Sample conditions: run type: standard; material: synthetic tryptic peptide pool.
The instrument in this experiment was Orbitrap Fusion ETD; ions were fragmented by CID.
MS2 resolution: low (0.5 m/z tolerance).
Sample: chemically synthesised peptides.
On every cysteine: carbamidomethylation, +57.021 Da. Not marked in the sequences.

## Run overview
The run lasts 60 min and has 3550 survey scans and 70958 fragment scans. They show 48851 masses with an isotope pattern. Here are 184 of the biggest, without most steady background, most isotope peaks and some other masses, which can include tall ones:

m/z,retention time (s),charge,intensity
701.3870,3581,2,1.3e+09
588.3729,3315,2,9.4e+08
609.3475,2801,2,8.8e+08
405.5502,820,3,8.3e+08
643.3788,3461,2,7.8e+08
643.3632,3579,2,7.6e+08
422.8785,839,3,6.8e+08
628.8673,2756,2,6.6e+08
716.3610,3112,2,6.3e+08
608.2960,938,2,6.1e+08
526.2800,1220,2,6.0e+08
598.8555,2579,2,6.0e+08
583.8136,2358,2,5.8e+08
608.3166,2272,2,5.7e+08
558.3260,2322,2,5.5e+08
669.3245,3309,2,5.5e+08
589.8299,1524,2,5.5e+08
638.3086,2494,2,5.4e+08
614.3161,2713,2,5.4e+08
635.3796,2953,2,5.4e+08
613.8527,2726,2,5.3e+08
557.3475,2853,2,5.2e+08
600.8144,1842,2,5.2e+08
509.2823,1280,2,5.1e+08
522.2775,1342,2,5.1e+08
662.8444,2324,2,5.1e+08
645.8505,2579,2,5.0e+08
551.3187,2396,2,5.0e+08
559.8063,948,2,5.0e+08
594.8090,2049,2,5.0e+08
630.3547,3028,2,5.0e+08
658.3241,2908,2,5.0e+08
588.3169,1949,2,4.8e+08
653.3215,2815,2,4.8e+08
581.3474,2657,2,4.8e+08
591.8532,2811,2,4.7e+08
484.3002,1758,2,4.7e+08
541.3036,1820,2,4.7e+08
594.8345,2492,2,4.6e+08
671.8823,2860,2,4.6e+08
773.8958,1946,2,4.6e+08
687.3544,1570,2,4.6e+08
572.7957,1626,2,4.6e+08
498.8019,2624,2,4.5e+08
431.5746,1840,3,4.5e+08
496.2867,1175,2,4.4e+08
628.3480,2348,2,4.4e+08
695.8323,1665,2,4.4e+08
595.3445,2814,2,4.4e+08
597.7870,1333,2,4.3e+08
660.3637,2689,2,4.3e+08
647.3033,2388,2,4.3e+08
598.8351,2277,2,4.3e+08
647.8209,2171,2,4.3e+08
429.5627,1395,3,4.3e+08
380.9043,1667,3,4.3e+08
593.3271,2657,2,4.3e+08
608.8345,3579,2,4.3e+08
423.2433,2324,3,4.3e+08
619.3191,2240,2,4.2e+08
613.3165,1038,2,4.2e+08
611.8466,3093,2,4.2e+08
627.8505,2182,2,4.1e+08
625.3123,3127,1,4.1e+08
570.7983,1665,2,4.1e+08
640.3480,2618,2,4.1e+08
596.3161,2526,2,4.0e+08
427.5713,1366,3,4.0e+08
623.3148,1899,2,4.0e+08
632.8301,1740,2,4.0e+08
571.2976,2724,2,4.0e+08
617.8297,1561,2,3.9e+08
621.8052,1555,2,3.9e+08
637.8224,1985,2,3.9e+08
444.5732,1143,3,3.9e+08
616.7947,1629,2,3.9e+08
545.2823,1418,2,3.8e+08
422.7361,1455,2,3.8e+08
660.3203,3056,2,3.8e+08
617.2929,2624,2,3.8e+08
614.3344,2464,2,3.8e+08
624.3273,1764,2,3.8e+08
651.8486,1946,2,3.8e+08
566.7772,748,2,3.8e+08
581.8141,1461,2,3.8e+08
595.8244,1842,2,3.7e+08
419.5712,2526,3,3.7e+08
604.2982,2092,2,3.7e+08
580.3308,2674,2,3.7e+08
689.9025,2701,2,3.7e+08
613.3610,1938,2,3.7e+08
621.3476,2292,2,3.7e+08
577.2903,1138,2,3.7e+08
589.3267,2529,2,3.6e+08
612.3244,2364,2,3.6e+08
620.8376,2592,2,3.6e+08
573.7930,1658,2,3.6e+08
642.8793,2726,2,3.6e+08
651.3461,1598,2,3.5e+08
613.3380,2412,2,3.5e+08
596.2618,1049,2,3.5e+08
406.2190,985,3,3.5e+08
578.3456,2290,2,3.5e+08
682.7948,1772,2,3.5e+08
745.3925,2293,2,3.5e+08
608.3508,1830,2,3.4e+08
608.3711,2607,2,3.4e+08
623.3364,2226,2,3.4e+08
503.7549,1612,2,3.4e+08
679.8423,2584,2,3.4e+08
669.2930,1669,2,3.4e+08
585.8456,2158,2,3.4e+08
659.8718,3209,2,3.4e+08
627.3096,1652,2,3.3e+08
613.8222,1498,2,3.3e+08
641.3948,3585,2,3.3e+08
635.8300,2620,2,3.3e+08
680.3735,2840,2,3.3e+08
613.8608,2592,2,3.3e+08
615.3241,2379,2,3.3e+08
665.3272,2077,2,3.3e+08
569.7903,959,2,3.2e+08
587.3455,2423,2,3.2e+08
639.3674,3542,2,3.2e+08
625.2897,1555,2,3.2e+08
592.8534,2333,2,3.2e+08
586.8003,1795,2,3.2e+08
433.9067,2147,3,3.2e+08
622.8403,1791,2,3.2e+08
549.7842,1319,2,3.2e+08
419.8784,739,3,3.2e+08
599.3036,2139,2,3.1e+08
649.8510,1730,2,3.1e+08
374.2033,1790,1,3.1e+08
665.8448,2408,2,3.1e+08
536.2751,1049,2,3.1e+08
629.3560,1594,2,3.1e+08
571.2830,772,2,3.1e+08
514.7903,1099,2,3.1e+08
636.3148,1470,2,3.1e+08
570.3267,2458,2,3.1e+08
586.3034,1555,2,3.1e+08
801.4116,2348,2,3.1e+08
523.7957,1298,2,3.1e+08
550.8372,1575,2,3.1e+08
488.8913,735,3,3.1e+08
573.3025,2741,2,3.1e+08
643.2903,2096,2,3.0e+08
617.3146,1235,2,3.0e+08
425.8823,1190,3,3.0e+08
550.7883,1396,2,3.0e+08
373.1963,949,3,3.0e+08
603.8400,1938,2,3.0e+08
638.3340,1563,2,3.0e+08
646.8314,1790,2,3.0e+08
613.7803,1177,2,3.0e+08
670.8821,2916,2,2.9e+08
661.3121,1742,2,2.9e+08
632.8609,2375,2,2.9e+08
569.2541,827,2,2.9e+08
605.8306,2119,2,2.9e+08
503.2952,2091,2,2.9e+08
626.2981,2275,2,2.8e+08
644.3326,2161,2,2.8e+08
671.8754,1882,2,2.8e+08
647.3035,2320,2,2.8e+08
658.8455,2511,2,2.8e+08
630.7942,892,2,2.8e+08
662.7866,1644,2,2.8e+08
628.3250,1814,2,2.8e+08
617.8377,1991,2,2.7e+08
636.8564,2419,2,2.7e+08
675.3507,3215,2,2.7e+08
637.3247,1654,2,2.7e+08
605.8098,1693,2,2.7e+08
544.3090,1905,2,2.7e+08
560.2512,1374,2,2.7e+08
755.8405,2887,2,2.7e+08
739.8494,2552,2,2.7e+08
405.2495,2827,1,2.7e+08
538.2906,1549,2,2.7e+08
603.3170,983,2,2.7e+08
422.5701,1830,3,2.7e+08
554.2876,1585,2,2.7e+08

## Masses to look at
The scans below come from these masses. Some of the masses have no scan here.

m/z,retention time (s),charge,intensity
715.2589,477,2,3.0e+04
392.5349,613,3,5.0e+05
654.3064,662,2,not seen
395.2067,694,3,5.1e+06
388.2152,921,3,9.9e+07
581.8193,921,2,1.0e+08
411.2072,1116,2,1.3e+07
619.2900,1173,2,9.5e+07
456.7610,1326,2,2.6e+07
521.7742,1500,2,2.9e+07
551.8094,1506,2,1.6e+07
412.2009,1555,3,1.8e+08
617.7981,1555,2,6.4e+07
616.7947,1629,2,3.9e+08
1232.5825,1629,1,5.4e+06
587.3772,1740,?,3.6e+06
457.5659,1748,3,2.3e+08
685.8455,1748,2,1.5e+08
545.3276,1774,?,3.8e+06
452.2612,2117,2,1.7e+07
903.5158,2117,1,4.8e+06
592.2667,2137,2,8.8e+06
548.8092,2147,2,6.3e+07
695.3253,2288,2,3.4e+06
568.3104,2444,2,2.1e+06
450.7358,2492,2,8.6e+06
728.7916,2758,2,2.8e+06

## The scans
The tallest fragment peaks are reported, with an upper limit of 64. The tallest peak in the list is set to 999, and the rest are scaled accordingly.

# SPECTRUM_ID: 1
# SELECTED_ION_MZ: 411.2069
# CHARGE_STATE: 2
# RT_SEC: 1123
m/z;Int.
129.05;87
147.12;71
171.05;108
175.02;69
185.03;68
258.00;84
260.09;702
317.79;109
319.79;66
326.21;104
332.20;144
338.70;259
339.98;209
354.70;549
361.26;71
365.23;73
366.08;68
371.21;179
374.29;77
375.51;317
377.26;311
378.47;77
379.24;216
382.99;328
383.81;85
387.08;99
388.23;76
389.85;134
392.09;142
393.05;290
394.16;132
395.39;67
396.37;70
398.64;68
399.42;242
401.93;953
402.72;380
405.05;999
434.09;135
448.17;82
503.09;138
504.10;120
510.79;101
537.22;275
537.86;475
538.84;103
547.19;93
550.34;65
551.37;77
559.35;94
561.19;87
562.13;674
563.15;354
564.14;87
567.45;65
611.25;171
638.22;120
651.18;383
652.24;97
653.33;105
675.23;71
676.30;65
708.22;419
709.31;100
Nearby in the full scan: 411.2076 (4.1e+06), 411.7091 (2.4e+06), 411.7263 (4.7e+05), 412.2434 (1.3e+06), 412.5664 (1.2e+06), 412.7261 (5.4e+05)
Peptide: not identified

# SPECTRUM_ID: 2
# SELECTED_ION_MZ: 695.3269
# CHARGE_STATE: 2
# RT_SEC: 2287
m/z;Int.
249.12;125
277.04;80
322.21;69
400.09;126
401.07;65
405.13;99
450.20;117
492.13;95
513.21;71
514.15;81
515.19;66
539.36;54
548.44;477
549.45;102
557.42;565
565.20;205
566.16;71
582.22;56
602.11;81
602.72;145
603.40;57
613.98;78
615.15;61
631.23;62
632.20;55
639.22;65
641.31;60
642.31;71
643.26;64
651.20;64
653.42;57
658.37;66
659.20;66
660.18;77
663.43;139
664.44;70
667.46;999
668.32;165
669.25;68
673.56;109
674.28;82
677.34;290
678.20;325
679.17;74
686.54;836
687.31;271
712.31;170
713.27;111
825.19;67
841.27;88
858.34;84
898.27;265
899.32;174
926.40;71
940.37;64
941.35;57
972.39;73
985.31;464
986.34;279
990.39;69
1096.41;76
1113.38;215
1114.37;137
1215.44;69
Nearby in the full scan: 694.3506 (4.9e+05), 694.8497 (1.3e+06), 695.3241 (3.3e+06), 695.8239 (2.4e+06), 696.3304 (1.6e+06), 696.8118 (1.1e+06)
Peptide: YLQSGEFDQFR
Confidence in the match: 0.99
Alternative assignments: none
What each peak is:
* 249.12 = a2
* 277.04 = b2
* 322.21 = y2
* 405.13 = b3
* 450.20 = y3
* 492.13 = b4
* 548.44 = y9-H2O^2
* 557.42 = y9^2
* 565.20 = y4
* 566.16 = y4 M+1
* 660.18 = b6-H2O
* 678.20 = b6
* 679.17 = b6 M+1
* 686.54 = precursor-H2O^2
* 712.31 = y5
* 825.19 = b7
* 841.27 = y6
* 898.27 = y7
* 899.32 = y7 M+1
* 940.37 = b8
* 985.31 = y8
* 986.34 = y8 M+1
* 1096.41 = y9-NH3
* 1113.38 = y9
* 1114.37 = y9 M+1
* 1215.44 = b10

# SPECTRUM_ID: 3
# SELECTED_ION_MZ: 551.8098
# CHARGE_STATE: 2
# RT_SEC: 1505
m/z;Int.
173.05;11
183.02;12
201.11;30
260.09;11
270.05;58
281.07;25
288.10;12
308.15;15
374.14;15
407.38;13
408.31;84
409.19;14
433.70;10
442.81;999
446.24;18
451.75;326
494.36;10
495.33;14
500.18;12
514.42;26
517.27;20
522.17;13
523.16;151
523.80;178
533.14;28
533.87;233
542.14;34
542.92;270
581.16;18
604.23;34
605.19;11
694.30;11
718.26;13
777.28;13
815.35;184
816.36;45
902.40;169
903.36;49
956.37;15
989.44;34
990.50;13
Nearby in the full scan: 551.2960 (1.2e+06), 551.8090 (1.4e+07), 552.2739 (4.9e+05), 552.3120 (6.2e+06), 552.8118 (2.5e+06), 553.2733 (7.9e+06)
Peptide: LSSPNSASVLK
Confidence in the match: 0.99
Alternative assignments: none
What each peak is:
* 201.11 = b2
* 270.05 = b3-H2O
* 408.31 = y8^2
* 442.81 = y9-H2O^2
* 446.24 = y4
* 451.75 = y9^2
* 517.27 = y5
* 542.92 = precursor-H2O^2
* 604.23 = y6
* 605.19 = y6 M+1
* 815.35 = y8
* 816.36 = y8 M+1
* 902.40 = y9
* 903.36 = y9 M+1
* 989.44 = y10
* 990.50 = y10 M+1

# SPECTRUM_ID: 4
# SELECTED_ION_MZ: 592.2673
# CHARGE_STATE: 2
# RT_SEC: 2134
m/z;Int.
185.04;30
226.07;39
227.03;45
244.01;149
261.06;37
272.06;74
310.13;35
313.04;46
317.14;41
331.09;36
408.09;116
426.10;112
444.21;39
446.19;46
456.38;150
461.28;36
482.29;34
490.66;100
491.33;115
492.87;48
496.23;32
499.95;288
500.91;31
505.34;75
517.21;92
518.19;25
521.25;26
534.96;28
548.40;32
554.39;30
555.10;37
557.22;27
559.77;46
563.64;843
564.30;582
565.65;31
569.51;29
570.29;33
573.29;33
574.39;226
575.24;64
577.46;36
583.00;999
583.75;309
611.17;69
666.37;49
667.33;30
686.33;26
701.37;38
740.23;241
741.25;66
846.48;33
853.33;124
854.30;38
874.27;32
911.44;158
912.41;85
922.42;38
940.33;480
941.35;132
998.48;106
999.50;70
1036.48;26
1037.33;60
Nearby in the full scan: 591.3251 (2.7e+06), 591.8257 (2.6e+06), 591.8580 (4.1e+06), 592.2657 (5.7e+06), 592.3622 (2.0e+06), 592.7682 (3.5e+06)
Peptide: DQSIEDWYK
Confidence in the match: 0.99
Alternative assignments: none
What each peak is:
* 226.07 = b2-H2O
* 227.03 = b2-NH3
* 244.01 = b2
* 310.13 = y2
* 313.04 = b3-H2O
* 331.09 = b3
* 426.10 = b4-H2O
* 444.21 = b4
* 496.23 = y3
* 555.10 = b5-H2O
* 573.29 = b5
* 583.00 = precursor-H2O^2
* 611.17 = y4
* 740.23 = y5
* 741.25 = y5 M+1
* 853.33 = y6
* 854.30 = y6 M+1
* 874.27 = b7
* 922.42 = y7-H2O
* 940.33 = y7
* 941.35 = y7 M+1
* 1037.33 = b8

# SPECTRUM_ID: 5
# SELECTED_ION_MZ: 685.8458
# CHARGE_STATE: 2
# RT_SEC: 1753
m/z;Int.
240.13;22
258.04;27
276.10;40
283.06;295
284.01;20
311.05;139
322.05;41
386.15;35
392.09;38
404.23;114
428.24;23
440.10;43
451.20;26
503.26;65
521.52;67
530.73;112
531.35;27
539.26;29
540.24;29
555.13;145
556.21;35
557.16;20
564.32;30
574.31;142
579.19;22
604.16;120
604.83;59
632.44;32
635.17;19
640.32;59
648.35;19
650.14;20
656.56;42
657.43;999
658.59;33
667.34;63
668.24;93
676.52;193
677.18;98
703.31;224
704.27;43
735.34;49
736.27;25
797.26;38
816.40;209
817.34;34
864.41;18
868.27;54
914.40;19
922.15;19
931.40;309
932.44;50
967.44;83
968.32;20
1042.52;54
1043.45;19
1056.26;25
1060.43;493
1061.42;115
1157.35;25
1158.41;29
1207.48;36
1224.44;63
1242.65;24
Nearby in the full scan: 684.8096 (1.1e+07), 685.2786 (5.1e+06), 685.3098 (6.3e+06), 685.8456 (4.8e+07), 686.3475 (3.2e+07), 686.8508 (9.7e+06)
Peptide: YFEDIEAVKEK
Confidence in the match: 0.99
Alternative assignments: none
What each peak is:
* 258.04 = y2-H2O
* 276.10 = y2
* 283.06 = a2
* 311.05 = b2
* 386.15 = y3-H2O
* 404.23 = y3
* 440.10 = b3
* 503.26 = y4
* 530.73 = y9^2
* 555.13 = b4
* 574.31 = y5
* 604.16 = y10^2 or b10-NH3^2
* 640.32 = a5
* 650.14 = b5-H2O
* 668.24 = b5
* 676.52 = precursor-H2O^2
* 703.31 = y6
* 704.27 = y6 M+1
* 797.26 = b6
* 816.40 = y7
* 817.34 = y7 M+1
* 868.27 = b7
* 914.40 = y8-NH3
* 931.40 = y8
* 932.44 = y8 M+1
* 967.44 = b8
* 968.32 = b8 M+1
* 1042.52 = y9-H2O
* 1060.43 = y9
* 1061.42 = y9 M+1
* 1224.44 = b10

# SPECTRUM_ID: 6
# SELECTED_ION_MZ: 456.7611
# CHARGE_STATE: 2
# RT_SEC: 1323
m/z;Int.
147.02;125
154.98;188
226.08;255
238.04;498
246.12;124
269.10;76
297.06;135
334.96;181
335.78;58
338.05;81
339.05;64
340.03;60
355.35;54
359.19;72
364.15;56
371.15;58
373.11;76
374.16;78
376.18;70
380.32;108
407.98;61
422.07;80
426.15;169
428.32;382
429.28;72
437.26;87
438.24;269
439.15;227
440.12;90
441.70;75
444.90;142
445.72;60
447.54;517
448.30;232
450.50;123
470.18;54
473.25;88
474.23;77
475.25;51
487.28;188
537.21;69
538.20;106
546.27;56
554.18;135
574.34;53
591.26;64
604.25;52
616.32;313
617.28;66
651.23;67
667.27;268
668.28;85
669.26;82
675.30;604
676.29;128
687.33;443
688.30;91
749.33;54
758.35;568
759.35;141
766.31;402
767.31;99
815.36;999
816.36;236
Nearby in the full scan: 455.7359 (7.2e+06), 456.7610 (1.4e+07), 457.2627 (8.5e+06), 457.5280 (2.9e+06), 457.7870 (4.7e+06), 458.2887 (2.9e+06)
Peptide: PGAAEQLVK
Confidence in the match: 0.99
Alternative assignments: none
What each peak is:
* 147.02 = y1
* 154.98 = b2
* 226.08 = b3
* 246.12 = y2
* 269.10 = a4
* 297.06 = b4
* 359.19 = y3
* 426.15 = b5
* 447.54 = precursor-H2O^2
* 470.18 = y4-NH3
* 487.28 = y4
* 537.21 = b6-NH3
* 554.18 = b6
* 616.32 = y5
* 617.28 = y5 M+1
* 667.27 = b7
* 668.28 = b7 M+1
* 687.33 = y6
* 688.30 = y6 M+1
* 749.33 = b8-NH3
* 758.35 = y7
* 759.35 = y7 M+1
* 766.31 = b8
* 767.31 = b8 M+1
* 815.36 = y8
* 816.36 = y8 M+1

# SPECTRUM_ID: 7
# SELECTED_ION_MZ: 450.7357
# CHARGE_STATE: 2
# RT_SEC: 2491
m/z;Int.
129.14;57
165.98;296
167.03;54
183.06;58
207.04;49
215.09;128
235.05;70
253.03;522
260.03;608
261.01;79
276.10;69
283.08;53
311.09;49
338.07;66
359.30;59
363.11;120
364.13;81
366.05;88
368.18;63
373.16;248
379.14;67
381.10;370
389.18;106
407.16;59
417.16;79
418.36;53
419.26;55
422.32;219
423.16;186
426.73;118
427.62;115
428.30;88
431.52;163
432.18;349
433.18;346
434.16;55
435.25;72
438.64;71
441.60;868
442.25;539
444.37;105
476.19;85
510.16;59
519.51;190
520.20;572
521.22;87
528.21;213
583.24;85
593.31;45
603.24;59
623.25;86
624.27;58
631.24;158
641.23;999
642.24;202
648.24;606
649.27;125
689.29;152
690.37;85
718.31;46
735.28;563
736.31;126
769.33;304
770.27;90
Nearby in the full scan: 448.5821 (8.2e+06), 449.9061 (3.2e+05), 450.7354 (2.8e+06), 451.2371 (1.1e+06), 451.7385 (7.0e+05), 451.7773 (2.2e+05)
Peptide: MKIFQSF
Confidence in the match: 0.99
Alternative assignments: none
What each peak is:
* 165.98 = y1
* 235.05 = y2-H2O
* 253.03 = y2
* 260.03 = b2
* 363.11 = y3-H2O
* 373.16 = b3
* 381.10 = y3
* 441.60 = precursor-H2O^2
* 510.16 = y4-H2O
* 520.20 = b4
* 521.22 = b4 M+1
* 528.21 = y4
* 623.25 = y5-H2O
* 631.24 = b5-NH3
* 641.23 = y5
* 642.24 = y5 M+1
* 648.24 = b5
* 649.27 = b5 M+1
* 718.31 = b6-NH3
* 735.28 = b6
* 736.31 = b6 M+1
* 769.33 = y6
* 770.27 = y6 M+1

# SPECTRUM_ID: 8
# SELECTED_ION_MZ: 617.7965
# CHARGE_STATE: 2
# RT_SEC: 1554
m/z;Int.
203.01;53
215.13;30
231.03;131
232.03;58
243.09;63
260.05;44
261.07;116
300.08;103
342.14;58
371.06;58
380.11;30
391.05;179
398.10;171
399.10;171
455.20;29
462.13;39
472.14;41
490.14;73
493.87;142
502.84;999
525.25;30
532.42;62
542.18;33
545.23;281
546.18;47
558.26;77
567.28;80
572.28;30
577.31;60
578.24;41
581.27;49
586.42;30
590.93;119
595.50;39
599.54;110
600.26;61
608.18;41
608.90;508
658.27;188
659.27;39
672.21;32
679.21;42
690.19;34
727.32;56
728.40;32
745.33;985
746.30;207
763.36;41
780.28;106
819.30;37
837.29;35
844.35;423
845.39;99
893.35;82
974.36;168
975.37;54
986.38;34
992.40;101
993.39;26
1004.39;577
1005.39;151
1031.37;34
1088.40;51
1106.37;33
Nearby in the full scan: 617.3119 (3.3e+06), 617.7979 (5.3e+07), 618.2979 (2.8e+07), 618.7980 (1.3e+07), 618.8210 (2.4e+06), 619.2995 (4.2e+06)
Peptide: TECVSLFHGGK
Confidence in the match: 0.99
Alternative assignments: none
What each peak is:
* 203.01 = a2
* 231.03 = b2
* 243.09 = y3-H2O
* 261.07 = y3
* 380.11 = y4-H2O
* 391.05 = b3
* 398.10 = y4
* 462.13 = a4
* 472.14 = b4-H2O
* 490.14 = b4
* 493.87 = y9-H2O^2
* 502.84 = y9^2
* 545.23 = y5
* 546.18 = y5 M+1
* 567.28 = y10^2
* 608.90 = precursor-H2O^2
* 658.27 = y6
* 659.27 = y6 M+1
* 672.21 = b6-H2O
* 690.19 = b6
* 727.32 = y7-H2O
* 728.40 = y7-H2O M+1
* 745.33 = y7
* 746.30 = y7 M+1
* 819.30 = b7-H2O
* 837.29 = b7
* 844.35 = y8
* 845.39 = y8 M+1
* 974.36 = b8
* 975.37 = b8 M+1
* 986.38 = y9-H2O
* 1004.39 = y9
* 1005.39 = y9 M+1
* 1031.37 = b9
* 1088.40 = b10

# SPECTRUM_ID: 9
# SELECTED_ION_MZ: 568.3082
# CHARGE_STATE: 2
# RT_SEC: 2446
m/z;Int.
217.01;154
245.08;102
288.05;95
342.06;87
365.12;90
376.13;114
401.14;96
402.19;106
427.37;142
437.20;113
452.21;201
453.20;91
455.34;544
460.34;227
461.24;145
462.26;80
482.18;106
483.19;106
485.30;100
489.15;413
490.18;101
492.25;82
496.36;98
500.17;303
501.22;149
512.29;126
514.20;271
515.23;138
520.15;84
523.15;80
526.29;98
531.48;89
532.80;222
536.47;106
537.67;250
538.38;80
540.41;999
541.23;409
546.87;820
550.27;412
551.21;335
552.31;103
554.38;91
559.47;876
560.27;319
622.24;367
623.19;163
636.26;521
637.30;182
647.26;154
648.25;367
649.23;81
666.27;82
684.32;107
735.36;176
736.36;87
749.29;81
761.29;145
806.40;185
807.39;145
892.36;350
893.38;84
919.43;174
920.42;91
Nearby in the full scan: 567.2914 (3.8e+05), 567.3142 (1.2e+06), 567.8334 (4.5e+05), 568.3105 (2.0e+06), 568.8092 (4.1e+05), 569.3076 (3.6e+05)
Peptide: TDLGLFSVQR
Confidence in the match: 0.99
Alternative assignments: none
What each peak is:
* 217.01 = b2
* 402.19 = y3
* 460.34 = y8^2
* 482.18 = b5-H2O
* 489.15 = y4
* 490.18 = y4 M+1
* 500.17 = b5
* 559.47 = precursor-H2O^2
* 636.26 = y5
* 637.30 = y5 M+1
* 647.26 = b6
* 749.29 = y6
* 806.40 = y7
* 919.43 = y8
* 920.42 = y8 M+1

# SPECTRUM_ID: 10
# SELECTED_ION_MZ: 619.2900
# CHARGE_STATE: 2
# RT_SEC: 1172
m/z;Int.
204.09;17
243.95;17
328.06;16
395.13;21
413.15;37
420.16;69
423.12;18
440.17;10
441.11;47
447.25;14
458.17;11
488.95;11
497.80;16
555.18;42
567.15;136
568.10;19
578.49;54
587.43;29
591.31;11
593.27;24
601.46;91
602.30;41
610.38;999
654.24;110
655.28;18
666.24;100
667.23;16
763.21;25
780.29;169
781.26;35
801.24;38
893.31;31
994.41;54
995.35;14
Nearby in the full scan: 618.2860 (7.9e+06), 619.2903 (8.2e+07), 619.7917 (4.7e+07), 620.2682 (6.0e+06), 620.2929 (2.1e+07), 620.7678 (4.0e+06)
Peptide: QDTLNVM[Oxidation]SEGK
Confidence in the match: 0.99
Alternative assignments: none
What each peak is:
* 204.09 = y2
* 328.06 = b3-NH3
* 420.16 = y4
* 440.17 = b4-H2O
* 441.11 = b4-NH3
* 458.17 = b4
* 567.15 = y5
* 568.10 = y5 M+1
* 610.38 = precursor-H2O^2
* 654.24 = b6-NH3
* 655.28 = b6-NH3 M+1
* 666.24 = y6
* 667.23 = y6 M+1
* 763.21 = y7-NH3
* 780.29 = y7
* 781.26 = y7 M+1
* 801.24 = b7-NH3
* 893.31 = y8
* 994.41 = y9
* 995.35 = y9 M+1

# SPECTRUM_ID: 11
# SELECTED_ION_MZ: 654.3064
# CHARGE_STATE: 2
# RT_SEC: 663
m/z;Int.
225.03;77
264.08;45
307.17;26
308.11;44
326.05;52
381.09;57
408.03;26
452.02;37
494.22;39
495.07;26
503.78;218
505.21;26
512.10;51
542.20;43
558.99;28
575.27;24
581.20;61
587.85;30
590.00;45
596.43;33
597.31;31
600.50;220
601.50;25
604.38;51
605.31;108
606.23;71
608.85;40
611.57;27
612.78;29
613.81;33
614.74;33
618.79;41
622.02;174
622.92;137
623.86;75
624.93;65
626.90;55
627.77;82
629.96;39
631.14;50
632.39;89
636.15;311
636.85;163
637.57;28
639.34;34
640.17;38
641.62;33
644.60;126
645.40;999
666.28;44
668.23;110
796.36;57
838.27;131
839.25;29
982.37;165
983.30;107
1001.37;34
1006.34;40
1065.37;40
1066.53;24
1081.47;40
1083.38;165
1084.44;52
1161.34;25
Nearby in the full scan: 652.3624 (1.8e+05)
Peptide: SHTGEKPYTCK
Confidence in the match: 0.99
Alternative assignments: none
What each peak is:
* 225.03 = b2
* 307.17 = y2
* 308.11 = b3-H2O
* 326.05 = b3
* 408.03 = y3
* 494.22 = b5-H2O
* 512.10 = b5
* 542.20 = y9^2
* 640.17 = b6
* 645.40 = precursor-H2O^2
* 668.23 = y5
* 796.36 = y6
* 982.37 = y8
* 983.30 = y8 M+1
* 1001.37 = b9
* 1065.37 = y9-H2O
* 1066.53 = y9-H2O M+1
* 1083.38 = y9
* 1084.44 = y9 M+1
* 1161.34 = b10

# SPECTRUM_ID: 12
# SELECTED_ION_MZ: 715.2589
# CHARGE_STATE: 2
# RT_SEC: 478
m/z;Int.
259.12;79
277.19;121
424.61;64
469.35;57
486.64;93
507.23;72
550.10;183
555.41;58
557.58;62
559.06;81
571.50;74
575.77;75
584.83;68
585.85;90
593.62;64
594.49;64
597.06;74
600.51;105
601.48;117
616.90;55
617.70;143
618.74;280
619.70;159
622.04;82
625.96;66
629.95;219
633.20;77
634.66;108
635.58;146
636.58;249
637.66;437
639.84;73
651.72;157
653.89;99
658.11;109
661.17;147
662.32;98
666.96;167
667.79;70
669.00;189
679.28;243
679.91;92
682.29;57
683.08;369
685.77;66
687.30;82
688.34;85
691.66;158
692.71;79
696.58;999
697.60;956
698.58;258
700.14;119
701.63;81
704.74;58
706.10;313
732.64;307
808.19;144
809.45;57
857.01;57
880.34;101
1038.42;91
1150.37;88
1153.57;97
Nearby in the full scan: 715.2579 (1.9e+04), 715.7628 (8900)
Peptide: M[Oxidation]EDDDEEM[Oxidation]QQK
Confidence in the match: 0.90
Alternative assignments: none
What each peak is:
* 259.12 = b2-H2O
* 277.19 = b2
* 507.23 = b4
* 550.10 = y4
* 622.04 = b5
* 661.17 = y5-H2O
* 679.28 = y5
* 706.10 = precursor-H2O^2
* 808.19 = y6
* 880.34 = b7
* 1038.42 = y8
* 1153.57 = y9

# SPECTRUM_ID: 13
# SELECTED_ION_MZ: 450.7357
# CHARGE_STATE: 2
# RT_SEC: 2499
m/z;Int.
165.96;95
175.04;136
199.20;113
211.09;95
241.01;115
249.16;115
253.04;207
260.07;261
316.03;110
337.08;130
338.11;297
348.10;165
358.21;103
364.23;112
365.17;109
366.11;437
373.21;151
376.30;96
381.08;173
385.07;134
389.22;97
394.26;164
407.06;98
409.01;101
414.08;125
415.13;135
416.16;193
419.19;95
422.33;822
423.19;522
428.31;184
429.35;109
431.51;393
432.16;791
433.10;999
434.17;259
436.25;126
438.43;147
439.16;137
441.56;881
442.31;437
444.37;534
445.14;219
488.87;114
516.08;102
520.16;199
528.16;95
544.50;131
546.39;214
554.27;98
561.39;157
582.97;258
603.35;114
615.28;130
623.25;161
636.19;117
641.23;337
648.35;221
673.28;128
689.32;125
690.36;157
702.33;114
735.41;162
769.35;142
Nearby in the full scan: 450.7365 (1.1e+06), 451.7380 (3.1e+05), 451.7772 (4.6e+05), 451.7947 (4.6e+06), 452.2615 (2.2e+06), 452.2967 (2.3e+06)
The same precursor as scan 7 and at about the same time. Recurring here: scan 7's b5, b6, y1, y2, y3, y4, y5 and y6.
Peptide: MKIFQSF
Confidence in the match: 0.99
Alternative assignments: none
What each peak is:
* 165.96 = y1
* 253.04 = y2
* 260.07 = b2
* 373.21 = b3
* 381.08 = y3
* 441.56 = precursor-H2O^2
* 520.16 = b4
* 528.16 = y4
* 623.25 = y5-H2O
* 641.23 = y5
* 648.35 = b5
* 735.41 = b6
* 769.35 = y6

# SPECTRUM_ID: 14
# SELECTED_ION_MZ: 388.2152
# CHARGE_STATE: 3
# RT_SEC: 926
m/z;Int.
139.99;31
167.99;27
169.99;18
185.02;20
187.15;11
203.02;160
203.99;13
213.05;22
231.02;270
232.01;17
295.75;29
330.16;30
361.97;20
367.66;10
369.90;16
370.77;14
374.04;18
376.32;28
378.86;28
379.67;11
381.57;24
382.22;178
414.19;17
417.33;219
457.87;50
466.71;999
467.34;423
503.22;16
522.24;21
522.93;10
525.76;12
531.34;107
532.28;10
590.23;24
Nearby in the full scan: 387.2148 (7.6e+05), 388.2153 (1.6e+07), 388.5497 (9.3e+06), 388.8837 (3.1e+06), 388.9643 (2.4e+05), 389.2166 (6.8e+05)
Peptide: TEVGSVSEVKK
Confidence in the match: 0.99
Alternative assignments: none
What each peak is:
* 203.02 = a2
* 213.05 = b2-H2O
* 231.02 = b2
* 295.75 = y5^2
* 330.16 = b3
* 382.22 = precursor-H2O^3
* 417.33 = y8^2
* 457.87 = y9-H2O^2
* 466.71 = y9^2
* 522.24 = y10-H2O^2
* 531.34 = y10^2
* 590.23 = y5

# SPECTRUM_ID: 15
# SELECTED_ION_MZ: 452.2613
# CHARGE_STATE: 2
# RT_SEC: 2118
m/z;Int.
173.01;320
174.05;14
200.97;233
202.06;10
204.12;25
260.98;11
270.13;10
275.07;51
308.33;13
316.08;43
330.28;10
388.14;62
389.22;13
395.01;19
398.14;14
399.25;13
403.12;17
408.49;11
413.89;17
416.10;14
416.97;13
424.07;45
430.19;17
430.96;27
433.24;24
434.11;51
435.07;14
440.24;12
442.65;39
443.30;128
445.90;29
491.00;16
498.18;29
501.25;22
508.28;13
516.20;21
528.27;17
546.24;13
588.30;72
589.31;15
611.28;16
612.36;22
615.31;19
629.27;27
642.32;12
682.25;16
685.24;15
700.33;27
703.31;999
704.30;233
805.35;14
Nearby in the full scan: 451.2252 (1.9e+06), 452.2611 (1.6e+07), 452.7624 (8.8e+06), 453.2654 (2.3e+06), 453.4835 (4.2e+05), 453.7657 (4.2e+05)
Peptide: SIDSILAGK
Confidence in the match: 0.99
Alternative assignments: none
What each peak is:
* 173.01 = a2
* 200.97 = b2
* 204.12 = y2
* 275.07 = y3
* 316.08 = b3
* 388.14 = y4
* 389.22 = y4 M+1
* 443.30 = precursor-H2O^2
* 498.18 = b5-H2O
* 501.25 = y5
* 516.20 = b5
* 588.30 = y6
* 589.31 = y6 M+1
* 629.27 = b6
* 700.33 = b7
* 703.31 = y7
* 704.30 = y7 M+1

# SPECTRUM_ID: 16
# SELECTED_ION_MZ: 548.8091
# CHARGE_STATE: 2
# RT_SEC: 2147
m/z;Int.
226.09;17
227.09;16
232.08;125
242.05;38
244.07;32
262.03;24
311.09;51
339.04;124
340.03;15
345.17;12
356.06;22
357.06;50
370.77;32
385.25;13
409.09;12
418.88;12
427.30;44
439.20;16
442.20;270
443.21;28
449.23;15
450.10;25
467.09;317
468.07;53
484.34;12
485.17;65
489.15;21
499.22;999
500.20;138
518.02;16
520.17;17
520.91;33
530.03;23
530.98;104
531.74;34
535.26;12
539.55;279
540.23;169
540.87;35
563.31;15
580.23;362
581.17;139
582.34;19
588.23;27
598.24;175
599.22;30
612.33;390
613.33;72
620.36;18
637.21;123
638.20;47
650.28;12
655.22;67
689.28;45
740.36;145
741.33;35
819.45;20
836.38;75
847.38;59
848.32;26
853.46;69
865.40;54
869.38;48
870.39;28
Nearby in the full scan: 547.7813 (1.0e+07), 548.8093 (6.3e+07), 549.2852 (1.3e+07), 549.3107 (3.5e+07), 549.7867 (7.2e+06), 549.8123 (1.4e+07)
Peptide: ENLQLGPLGR
Confidence in the match: 0.99
Alternative assignments: none
What each peak is:
* 232.08 = y2
* 244.07 = b2
* 339.04 = b3-H2O
* 345.17 = y3
* 357.06 = b3
* 370.77 = y7^2
* 427.30 = y8^2
* 442.20 = y4
* 443.21 = y4 M+1
* 467.09 = b4-H2O
* 485.17 = b4
* 499.22 = y5
* 500.20 = y5 M+1
* 539.55 = precursor-H2O^2
* 580.23 = b5-H2O
* 581.17 = b5-H2O M+1
* 598.24 = b5
* 599.22 = b5 M+1
* 612.33 = y6
* 613.33 = y6 M+1
* 637.21 = b6-H2O
* 655.22 = b6
* 740.36 = y7
* 741.33 = y7 M+1
* 836.38 = y8-NH3
* 847.38 = b8-H2O
* 853.46 = y8
* 865.40 = b8

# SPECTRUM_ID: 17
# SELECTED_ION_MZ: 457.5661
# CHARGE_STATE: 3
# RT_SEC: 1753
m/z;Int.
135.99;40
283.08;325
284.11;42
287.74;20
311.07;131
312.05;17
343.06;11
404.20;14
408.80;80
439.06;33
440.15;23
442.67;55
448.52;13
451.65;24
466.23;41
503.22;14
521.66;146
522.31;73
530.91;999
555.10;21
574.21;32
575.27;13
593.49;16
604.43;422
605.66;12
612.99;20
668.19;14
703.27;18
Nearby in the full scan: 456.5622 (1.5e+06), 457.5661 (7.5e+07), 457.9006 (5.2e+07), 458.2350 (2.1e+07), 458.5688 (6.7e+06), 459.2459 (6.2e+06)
The same neutral mass as scan 5, at another charge and at about the same time. The peaks in common include scan 5's b2, b4, b5, y3, y4, y5, y6 and y9^2.
Peptide: YFEDIEAVKEK
Confidence in the match: 0.99
Alternative assignments: none
What each peak is:
* 283.08 = a2
* 287.74 = y5^2
* 311.07 = b2
* 404.20 = y3
* 408.80 = y7^2
* 451.65 = precursor-H2O^3
* 466.23 = y8^2
* 503.22 = y4
* 521.66 = y9-H2O^2
* 530.91 = y9^2
* 555.10 = b4
* 574.21 = y5
* 575.27 = y5 M+1
* 604.43 = y10^2
* 612.99 = b10^2
* 668.19 = b5
* 703.27 = y6

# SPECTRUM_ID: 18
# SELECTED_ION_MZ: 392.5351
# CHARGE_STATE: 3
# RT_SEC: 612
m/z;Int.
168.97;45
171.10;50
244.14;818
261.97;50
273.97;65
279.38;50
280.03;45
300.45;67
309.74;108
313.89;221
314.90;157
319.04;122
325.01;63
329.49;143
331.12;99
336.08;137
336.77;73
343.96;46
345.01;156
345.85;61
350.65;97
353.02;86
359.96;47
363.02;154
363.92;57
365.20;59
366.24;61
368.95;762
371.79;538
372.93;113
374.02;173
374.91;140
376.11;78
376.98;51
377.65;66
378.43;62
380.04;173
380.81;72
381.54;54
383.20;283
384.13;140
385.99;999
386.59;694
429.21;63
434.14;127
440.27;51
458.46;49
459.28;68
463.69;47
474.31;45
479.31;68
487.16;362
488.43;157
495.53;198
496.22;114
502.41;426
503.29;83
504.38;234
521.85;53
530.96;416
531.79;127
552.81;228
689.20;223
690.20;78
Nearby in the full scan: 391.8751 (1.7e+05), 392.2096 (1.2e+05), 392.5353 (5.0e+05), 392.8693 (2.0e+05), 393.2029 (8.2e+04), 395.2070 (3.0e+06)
Peptide: LGNSADALESAK
Confidence in the match: 0.65
Alternative assignments: none
What each peak is:
* 171.10 = b2
* 309.74 = y6^2
* 371.79 = b8^2
* 386.59 = precursor-H2O^3
* 434.14 = y4

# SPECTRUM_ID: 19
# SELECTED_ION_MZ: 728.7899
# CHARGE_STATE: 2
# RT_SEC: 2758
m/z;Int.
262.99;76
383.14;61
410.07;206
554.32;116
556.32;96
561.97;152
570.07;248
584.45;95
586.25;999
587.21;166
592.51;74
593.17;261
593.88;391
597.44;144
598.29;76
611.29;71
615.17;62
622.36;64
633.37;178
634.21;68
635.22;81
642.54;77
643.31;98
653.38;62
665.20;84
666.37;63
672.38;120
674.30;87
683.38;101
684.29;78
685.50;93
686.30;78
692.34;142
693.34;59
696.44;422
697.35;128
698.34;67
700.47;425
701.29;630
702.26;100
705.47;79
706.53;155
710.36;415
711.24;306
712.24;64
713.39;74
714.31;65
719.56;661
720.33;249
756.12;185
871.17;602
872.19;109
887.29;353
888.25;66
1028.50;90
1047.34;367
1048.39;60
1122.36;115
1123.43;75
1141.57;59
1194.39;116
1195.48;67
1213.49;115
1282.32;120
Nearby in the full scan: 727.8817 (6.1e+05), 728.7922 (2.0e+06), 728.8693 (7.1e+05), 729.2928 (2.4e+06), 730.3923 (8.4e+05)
Peptide: M[Oxidation]DFCWDPWQR
Confidence in the match: 0.99
Alternative assignments: none
What each peak is:
* 262.99 = b2
* 410.07 = b3
* 570.07 = b4
* 586.25 = y4
* 587.21 = y4 M+1
* 701.29 = y5
* 702.26 = y5 M+1
* 719.56 = precursor-H2O^2
* 756.12 = b5
* 871.17 = b6
* 872.19 = b6 M+1
* 887.29 = y6
* 888.25 = y6 M+1
* 1047.34 = y7
* 1048.39 = y7 M+1
* 1194.39 = y8
* 1195.48 = y8 M+1
* 1282.32 = b9

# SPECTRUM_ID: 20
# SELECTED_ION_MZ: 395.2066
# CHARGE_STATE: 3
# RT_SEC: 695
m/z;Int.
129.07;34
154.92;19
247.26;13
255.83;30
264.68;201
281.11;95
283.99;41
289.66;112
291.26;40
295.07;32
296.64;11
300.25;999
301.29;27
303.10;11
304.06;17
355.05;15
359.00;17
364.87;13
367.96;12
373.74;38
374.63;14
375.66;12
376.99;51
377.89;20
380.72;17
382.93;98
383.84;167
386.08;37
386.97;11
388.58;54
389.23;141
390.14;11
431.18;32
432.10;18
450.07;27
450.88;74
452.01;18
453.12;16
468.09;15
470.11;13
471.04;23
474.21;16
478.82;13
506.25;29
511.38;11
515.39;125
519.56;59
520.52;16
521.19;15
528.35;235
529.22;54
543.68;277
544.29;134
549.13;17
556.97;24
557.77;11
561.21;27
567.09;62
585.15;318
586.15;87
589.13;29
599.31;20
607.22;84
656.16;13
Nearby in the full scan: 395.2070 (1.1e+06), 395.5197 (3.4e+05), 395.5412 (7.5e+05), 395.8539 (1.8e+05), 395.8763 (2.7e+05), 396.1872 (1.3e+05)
Peptide: PGEVSDAPQRK
Confidence in the match: 0.99
Alternative assignments: none
What each peak is:
* 129.07 = y1-H2O
* 264.68 = y4^2
* 283.99 = b3
* 300.25 = y5^2
* 382.93 = b4
* 389.23 = precursor-H2O^3
* 431.18 = y3
* 450.88 = y8^2
* 515.39 = y9^2
* 528.35 = y4
* 529.22 = y4 M+1
* 543.68 = y10^2
* 585.15 = b6
* 586.15 = b6 M+1

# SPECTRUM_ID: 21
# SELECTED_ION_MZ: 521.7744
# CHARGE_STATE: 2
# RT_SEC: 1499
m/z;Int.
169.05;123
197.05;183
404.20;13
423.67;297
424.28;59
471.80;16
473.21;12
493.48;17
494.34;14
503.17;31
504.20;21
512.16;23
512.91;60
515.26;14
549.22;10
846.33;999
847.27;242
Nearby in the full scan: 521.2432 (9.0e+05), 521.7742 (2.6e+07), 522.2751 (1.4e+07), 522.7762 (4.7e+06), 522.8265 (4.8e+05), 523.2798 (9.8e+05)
Peptide: PVPSLSEADK
Confidence in the match: 0.80
Alternative assignments: none
What each peak is:
* 169.05 = a2
* 197.05 = b2
* 423.67 = y8^2
* 512.91 = precursor-H2O^2
* 846.33 = y8
* 847.27 = y8 M+1

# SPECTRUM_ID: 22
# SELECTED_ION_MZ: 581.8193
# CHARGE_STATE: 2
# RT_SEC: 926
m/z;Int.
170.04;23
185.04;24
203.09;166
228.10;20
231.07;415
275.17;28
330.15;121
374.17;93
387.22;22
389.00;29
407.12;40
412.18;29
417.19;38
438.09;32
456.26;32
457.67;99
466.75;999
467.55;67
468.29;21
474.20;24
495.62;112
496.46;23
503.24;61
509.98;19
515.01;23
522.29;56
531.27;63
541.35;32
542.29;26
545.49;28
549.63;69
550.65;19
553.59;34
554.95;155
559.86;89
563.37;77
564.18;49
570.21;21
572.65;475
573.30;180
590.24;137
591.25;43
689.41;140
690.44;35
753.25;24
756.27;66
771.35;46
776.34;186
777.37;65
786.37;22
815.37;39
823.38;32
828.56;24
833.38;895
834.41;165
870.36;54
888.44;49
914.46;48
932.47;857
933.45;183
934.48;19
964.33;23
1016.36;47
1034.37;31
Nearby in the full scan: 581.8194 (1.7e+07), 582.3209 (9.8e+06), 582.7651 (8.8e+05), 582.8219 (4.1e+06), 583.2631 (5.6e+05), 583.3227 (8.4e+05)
The same neutral mass as scan 14, at another charge and at about the same time. Recurring here: scan 14's b2, b3, y5, y8^2, y9^2 and y10^2.
Peptide: TEVGSVSEVKK
Confidence in the match: 0.99
Alternative assignments: none
What each peak is:
* 203.09 = a2
* 231.07 = b2
* 275.17 = y2
* 330.15 = b3
* 374.17 = y3
* 387.22 = b4
* 417.19 = y8^2
* 457.67 = y9-H2O^2
* 466.75 = y9^2
* 474.20 = b5
* 503.24 = y4
* 531.27 = y10^2
* 572.65 = precursor-H2O^2
* 590.24 = y5
* 591.25 = y5 M+1
* 689.41 = y6
* 690.44 = y6 M+1
* 771.35 = b8-H2O
* 776.34 = y7
* 777.37 = y7 M+1
* 815.37 = y8-H2O
* 833.38 = y8
* 834.41 = y8 M+1
* 870.36 = b9-H2O
* 888.44 = b9
* 914.46 = y9-H2O
* 932.47 = y9
* 933.45 = y9 M+1
* 1016.36 = b10

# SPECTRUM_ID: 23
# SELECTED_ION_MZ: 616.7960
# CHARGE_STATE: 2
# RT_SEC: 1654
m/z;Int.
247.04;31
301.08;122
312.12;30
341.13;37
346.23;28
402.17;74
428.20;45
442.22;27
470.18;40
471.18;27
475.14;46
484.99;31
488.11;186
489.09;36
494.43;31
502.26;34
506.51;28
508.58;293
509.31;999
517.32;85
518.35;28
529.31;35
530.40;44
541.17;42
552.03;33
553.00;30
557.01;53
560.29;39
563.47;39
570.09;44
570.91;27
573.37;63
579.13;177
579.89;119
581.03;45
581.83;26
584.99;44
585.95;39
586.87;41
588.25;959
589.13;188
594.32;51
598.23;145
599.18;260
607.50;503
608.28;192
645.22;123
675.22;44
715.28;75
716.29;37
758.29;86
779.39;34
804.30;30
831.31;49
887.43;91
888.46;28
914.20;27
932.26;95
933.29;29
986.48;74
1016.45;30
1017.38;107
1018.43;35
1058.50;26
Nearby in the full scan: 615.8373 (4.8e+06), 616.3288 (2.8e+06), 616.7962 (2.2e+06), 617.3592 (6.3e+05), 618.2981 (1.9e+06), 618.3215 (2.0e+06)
Peptide: MDVEIQDTPGK
Confidence in the match: 0.99
Alternative assignments: none
What each peak is:
* 247.04 = b2
* 301.08 = y3
* 346.23 = b3
* 402.17 = y4
* 475.14 = b4
* 517.32 = y5
* 518.35 = y5 M+1
* 588.25 = b5
* 589.13 = b5 M+1
* 607.50 = precursor-H2O^2
* 645.22 = y6
* 716.29 = b6
* 758.29 = y7
* 831.31 = b7
* 887.43 = y8
* 888.46 = y8 M+1
* 932.26 = b8
* 933.29 = b8 M+1
* 986.48 = y9

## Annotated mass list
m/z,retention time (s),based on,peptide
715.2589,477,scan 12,M[Oxidation]EDDDEEM[Oxidation]QQK
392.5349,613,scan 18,LGNSADALESAK (uncertain)
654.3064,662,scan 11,SHTGEKPYTCK
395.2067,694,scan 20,PGEVSDAPQRK
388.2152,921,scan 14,TEVGSVSEVKK
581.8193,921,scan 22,TEVGSVSEVKK
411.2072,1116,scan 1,unlabelled
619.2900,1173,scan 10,QDTLNVM[Oxidation]SEGK
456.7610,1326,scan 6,PGAAEQLVK
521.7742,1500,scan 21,PVPSLSEADK (uncertain)
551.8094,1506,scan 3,LSSPNSASVLK
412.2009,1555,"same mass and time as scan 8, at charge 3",TECVSLFHGGK
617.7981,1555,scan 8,TECVSLFHGGK
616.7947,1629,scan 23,MDVEIQDTPGK
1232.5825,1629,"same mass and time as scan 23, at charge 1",MDVEIQDTPGK
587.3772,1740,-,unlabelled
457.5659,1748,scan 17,YFEDIEAVKEK
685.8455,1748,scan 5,YFEDIEAVKEK
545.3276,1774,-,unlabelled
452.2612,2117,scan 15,SIDSILAGK
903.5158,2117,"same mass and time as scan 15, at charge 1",SIDSILAGK
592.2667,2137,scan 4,DQSIEDWYK
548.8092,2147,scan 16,ENLQLGPLGR
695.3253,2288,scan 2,YLQSGEFDQFR
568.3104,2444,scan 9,TDLGLFSVQR
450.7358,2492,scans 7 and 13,MKIFQSF
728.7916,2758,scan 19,M[Oxidation]DFCWDPWQR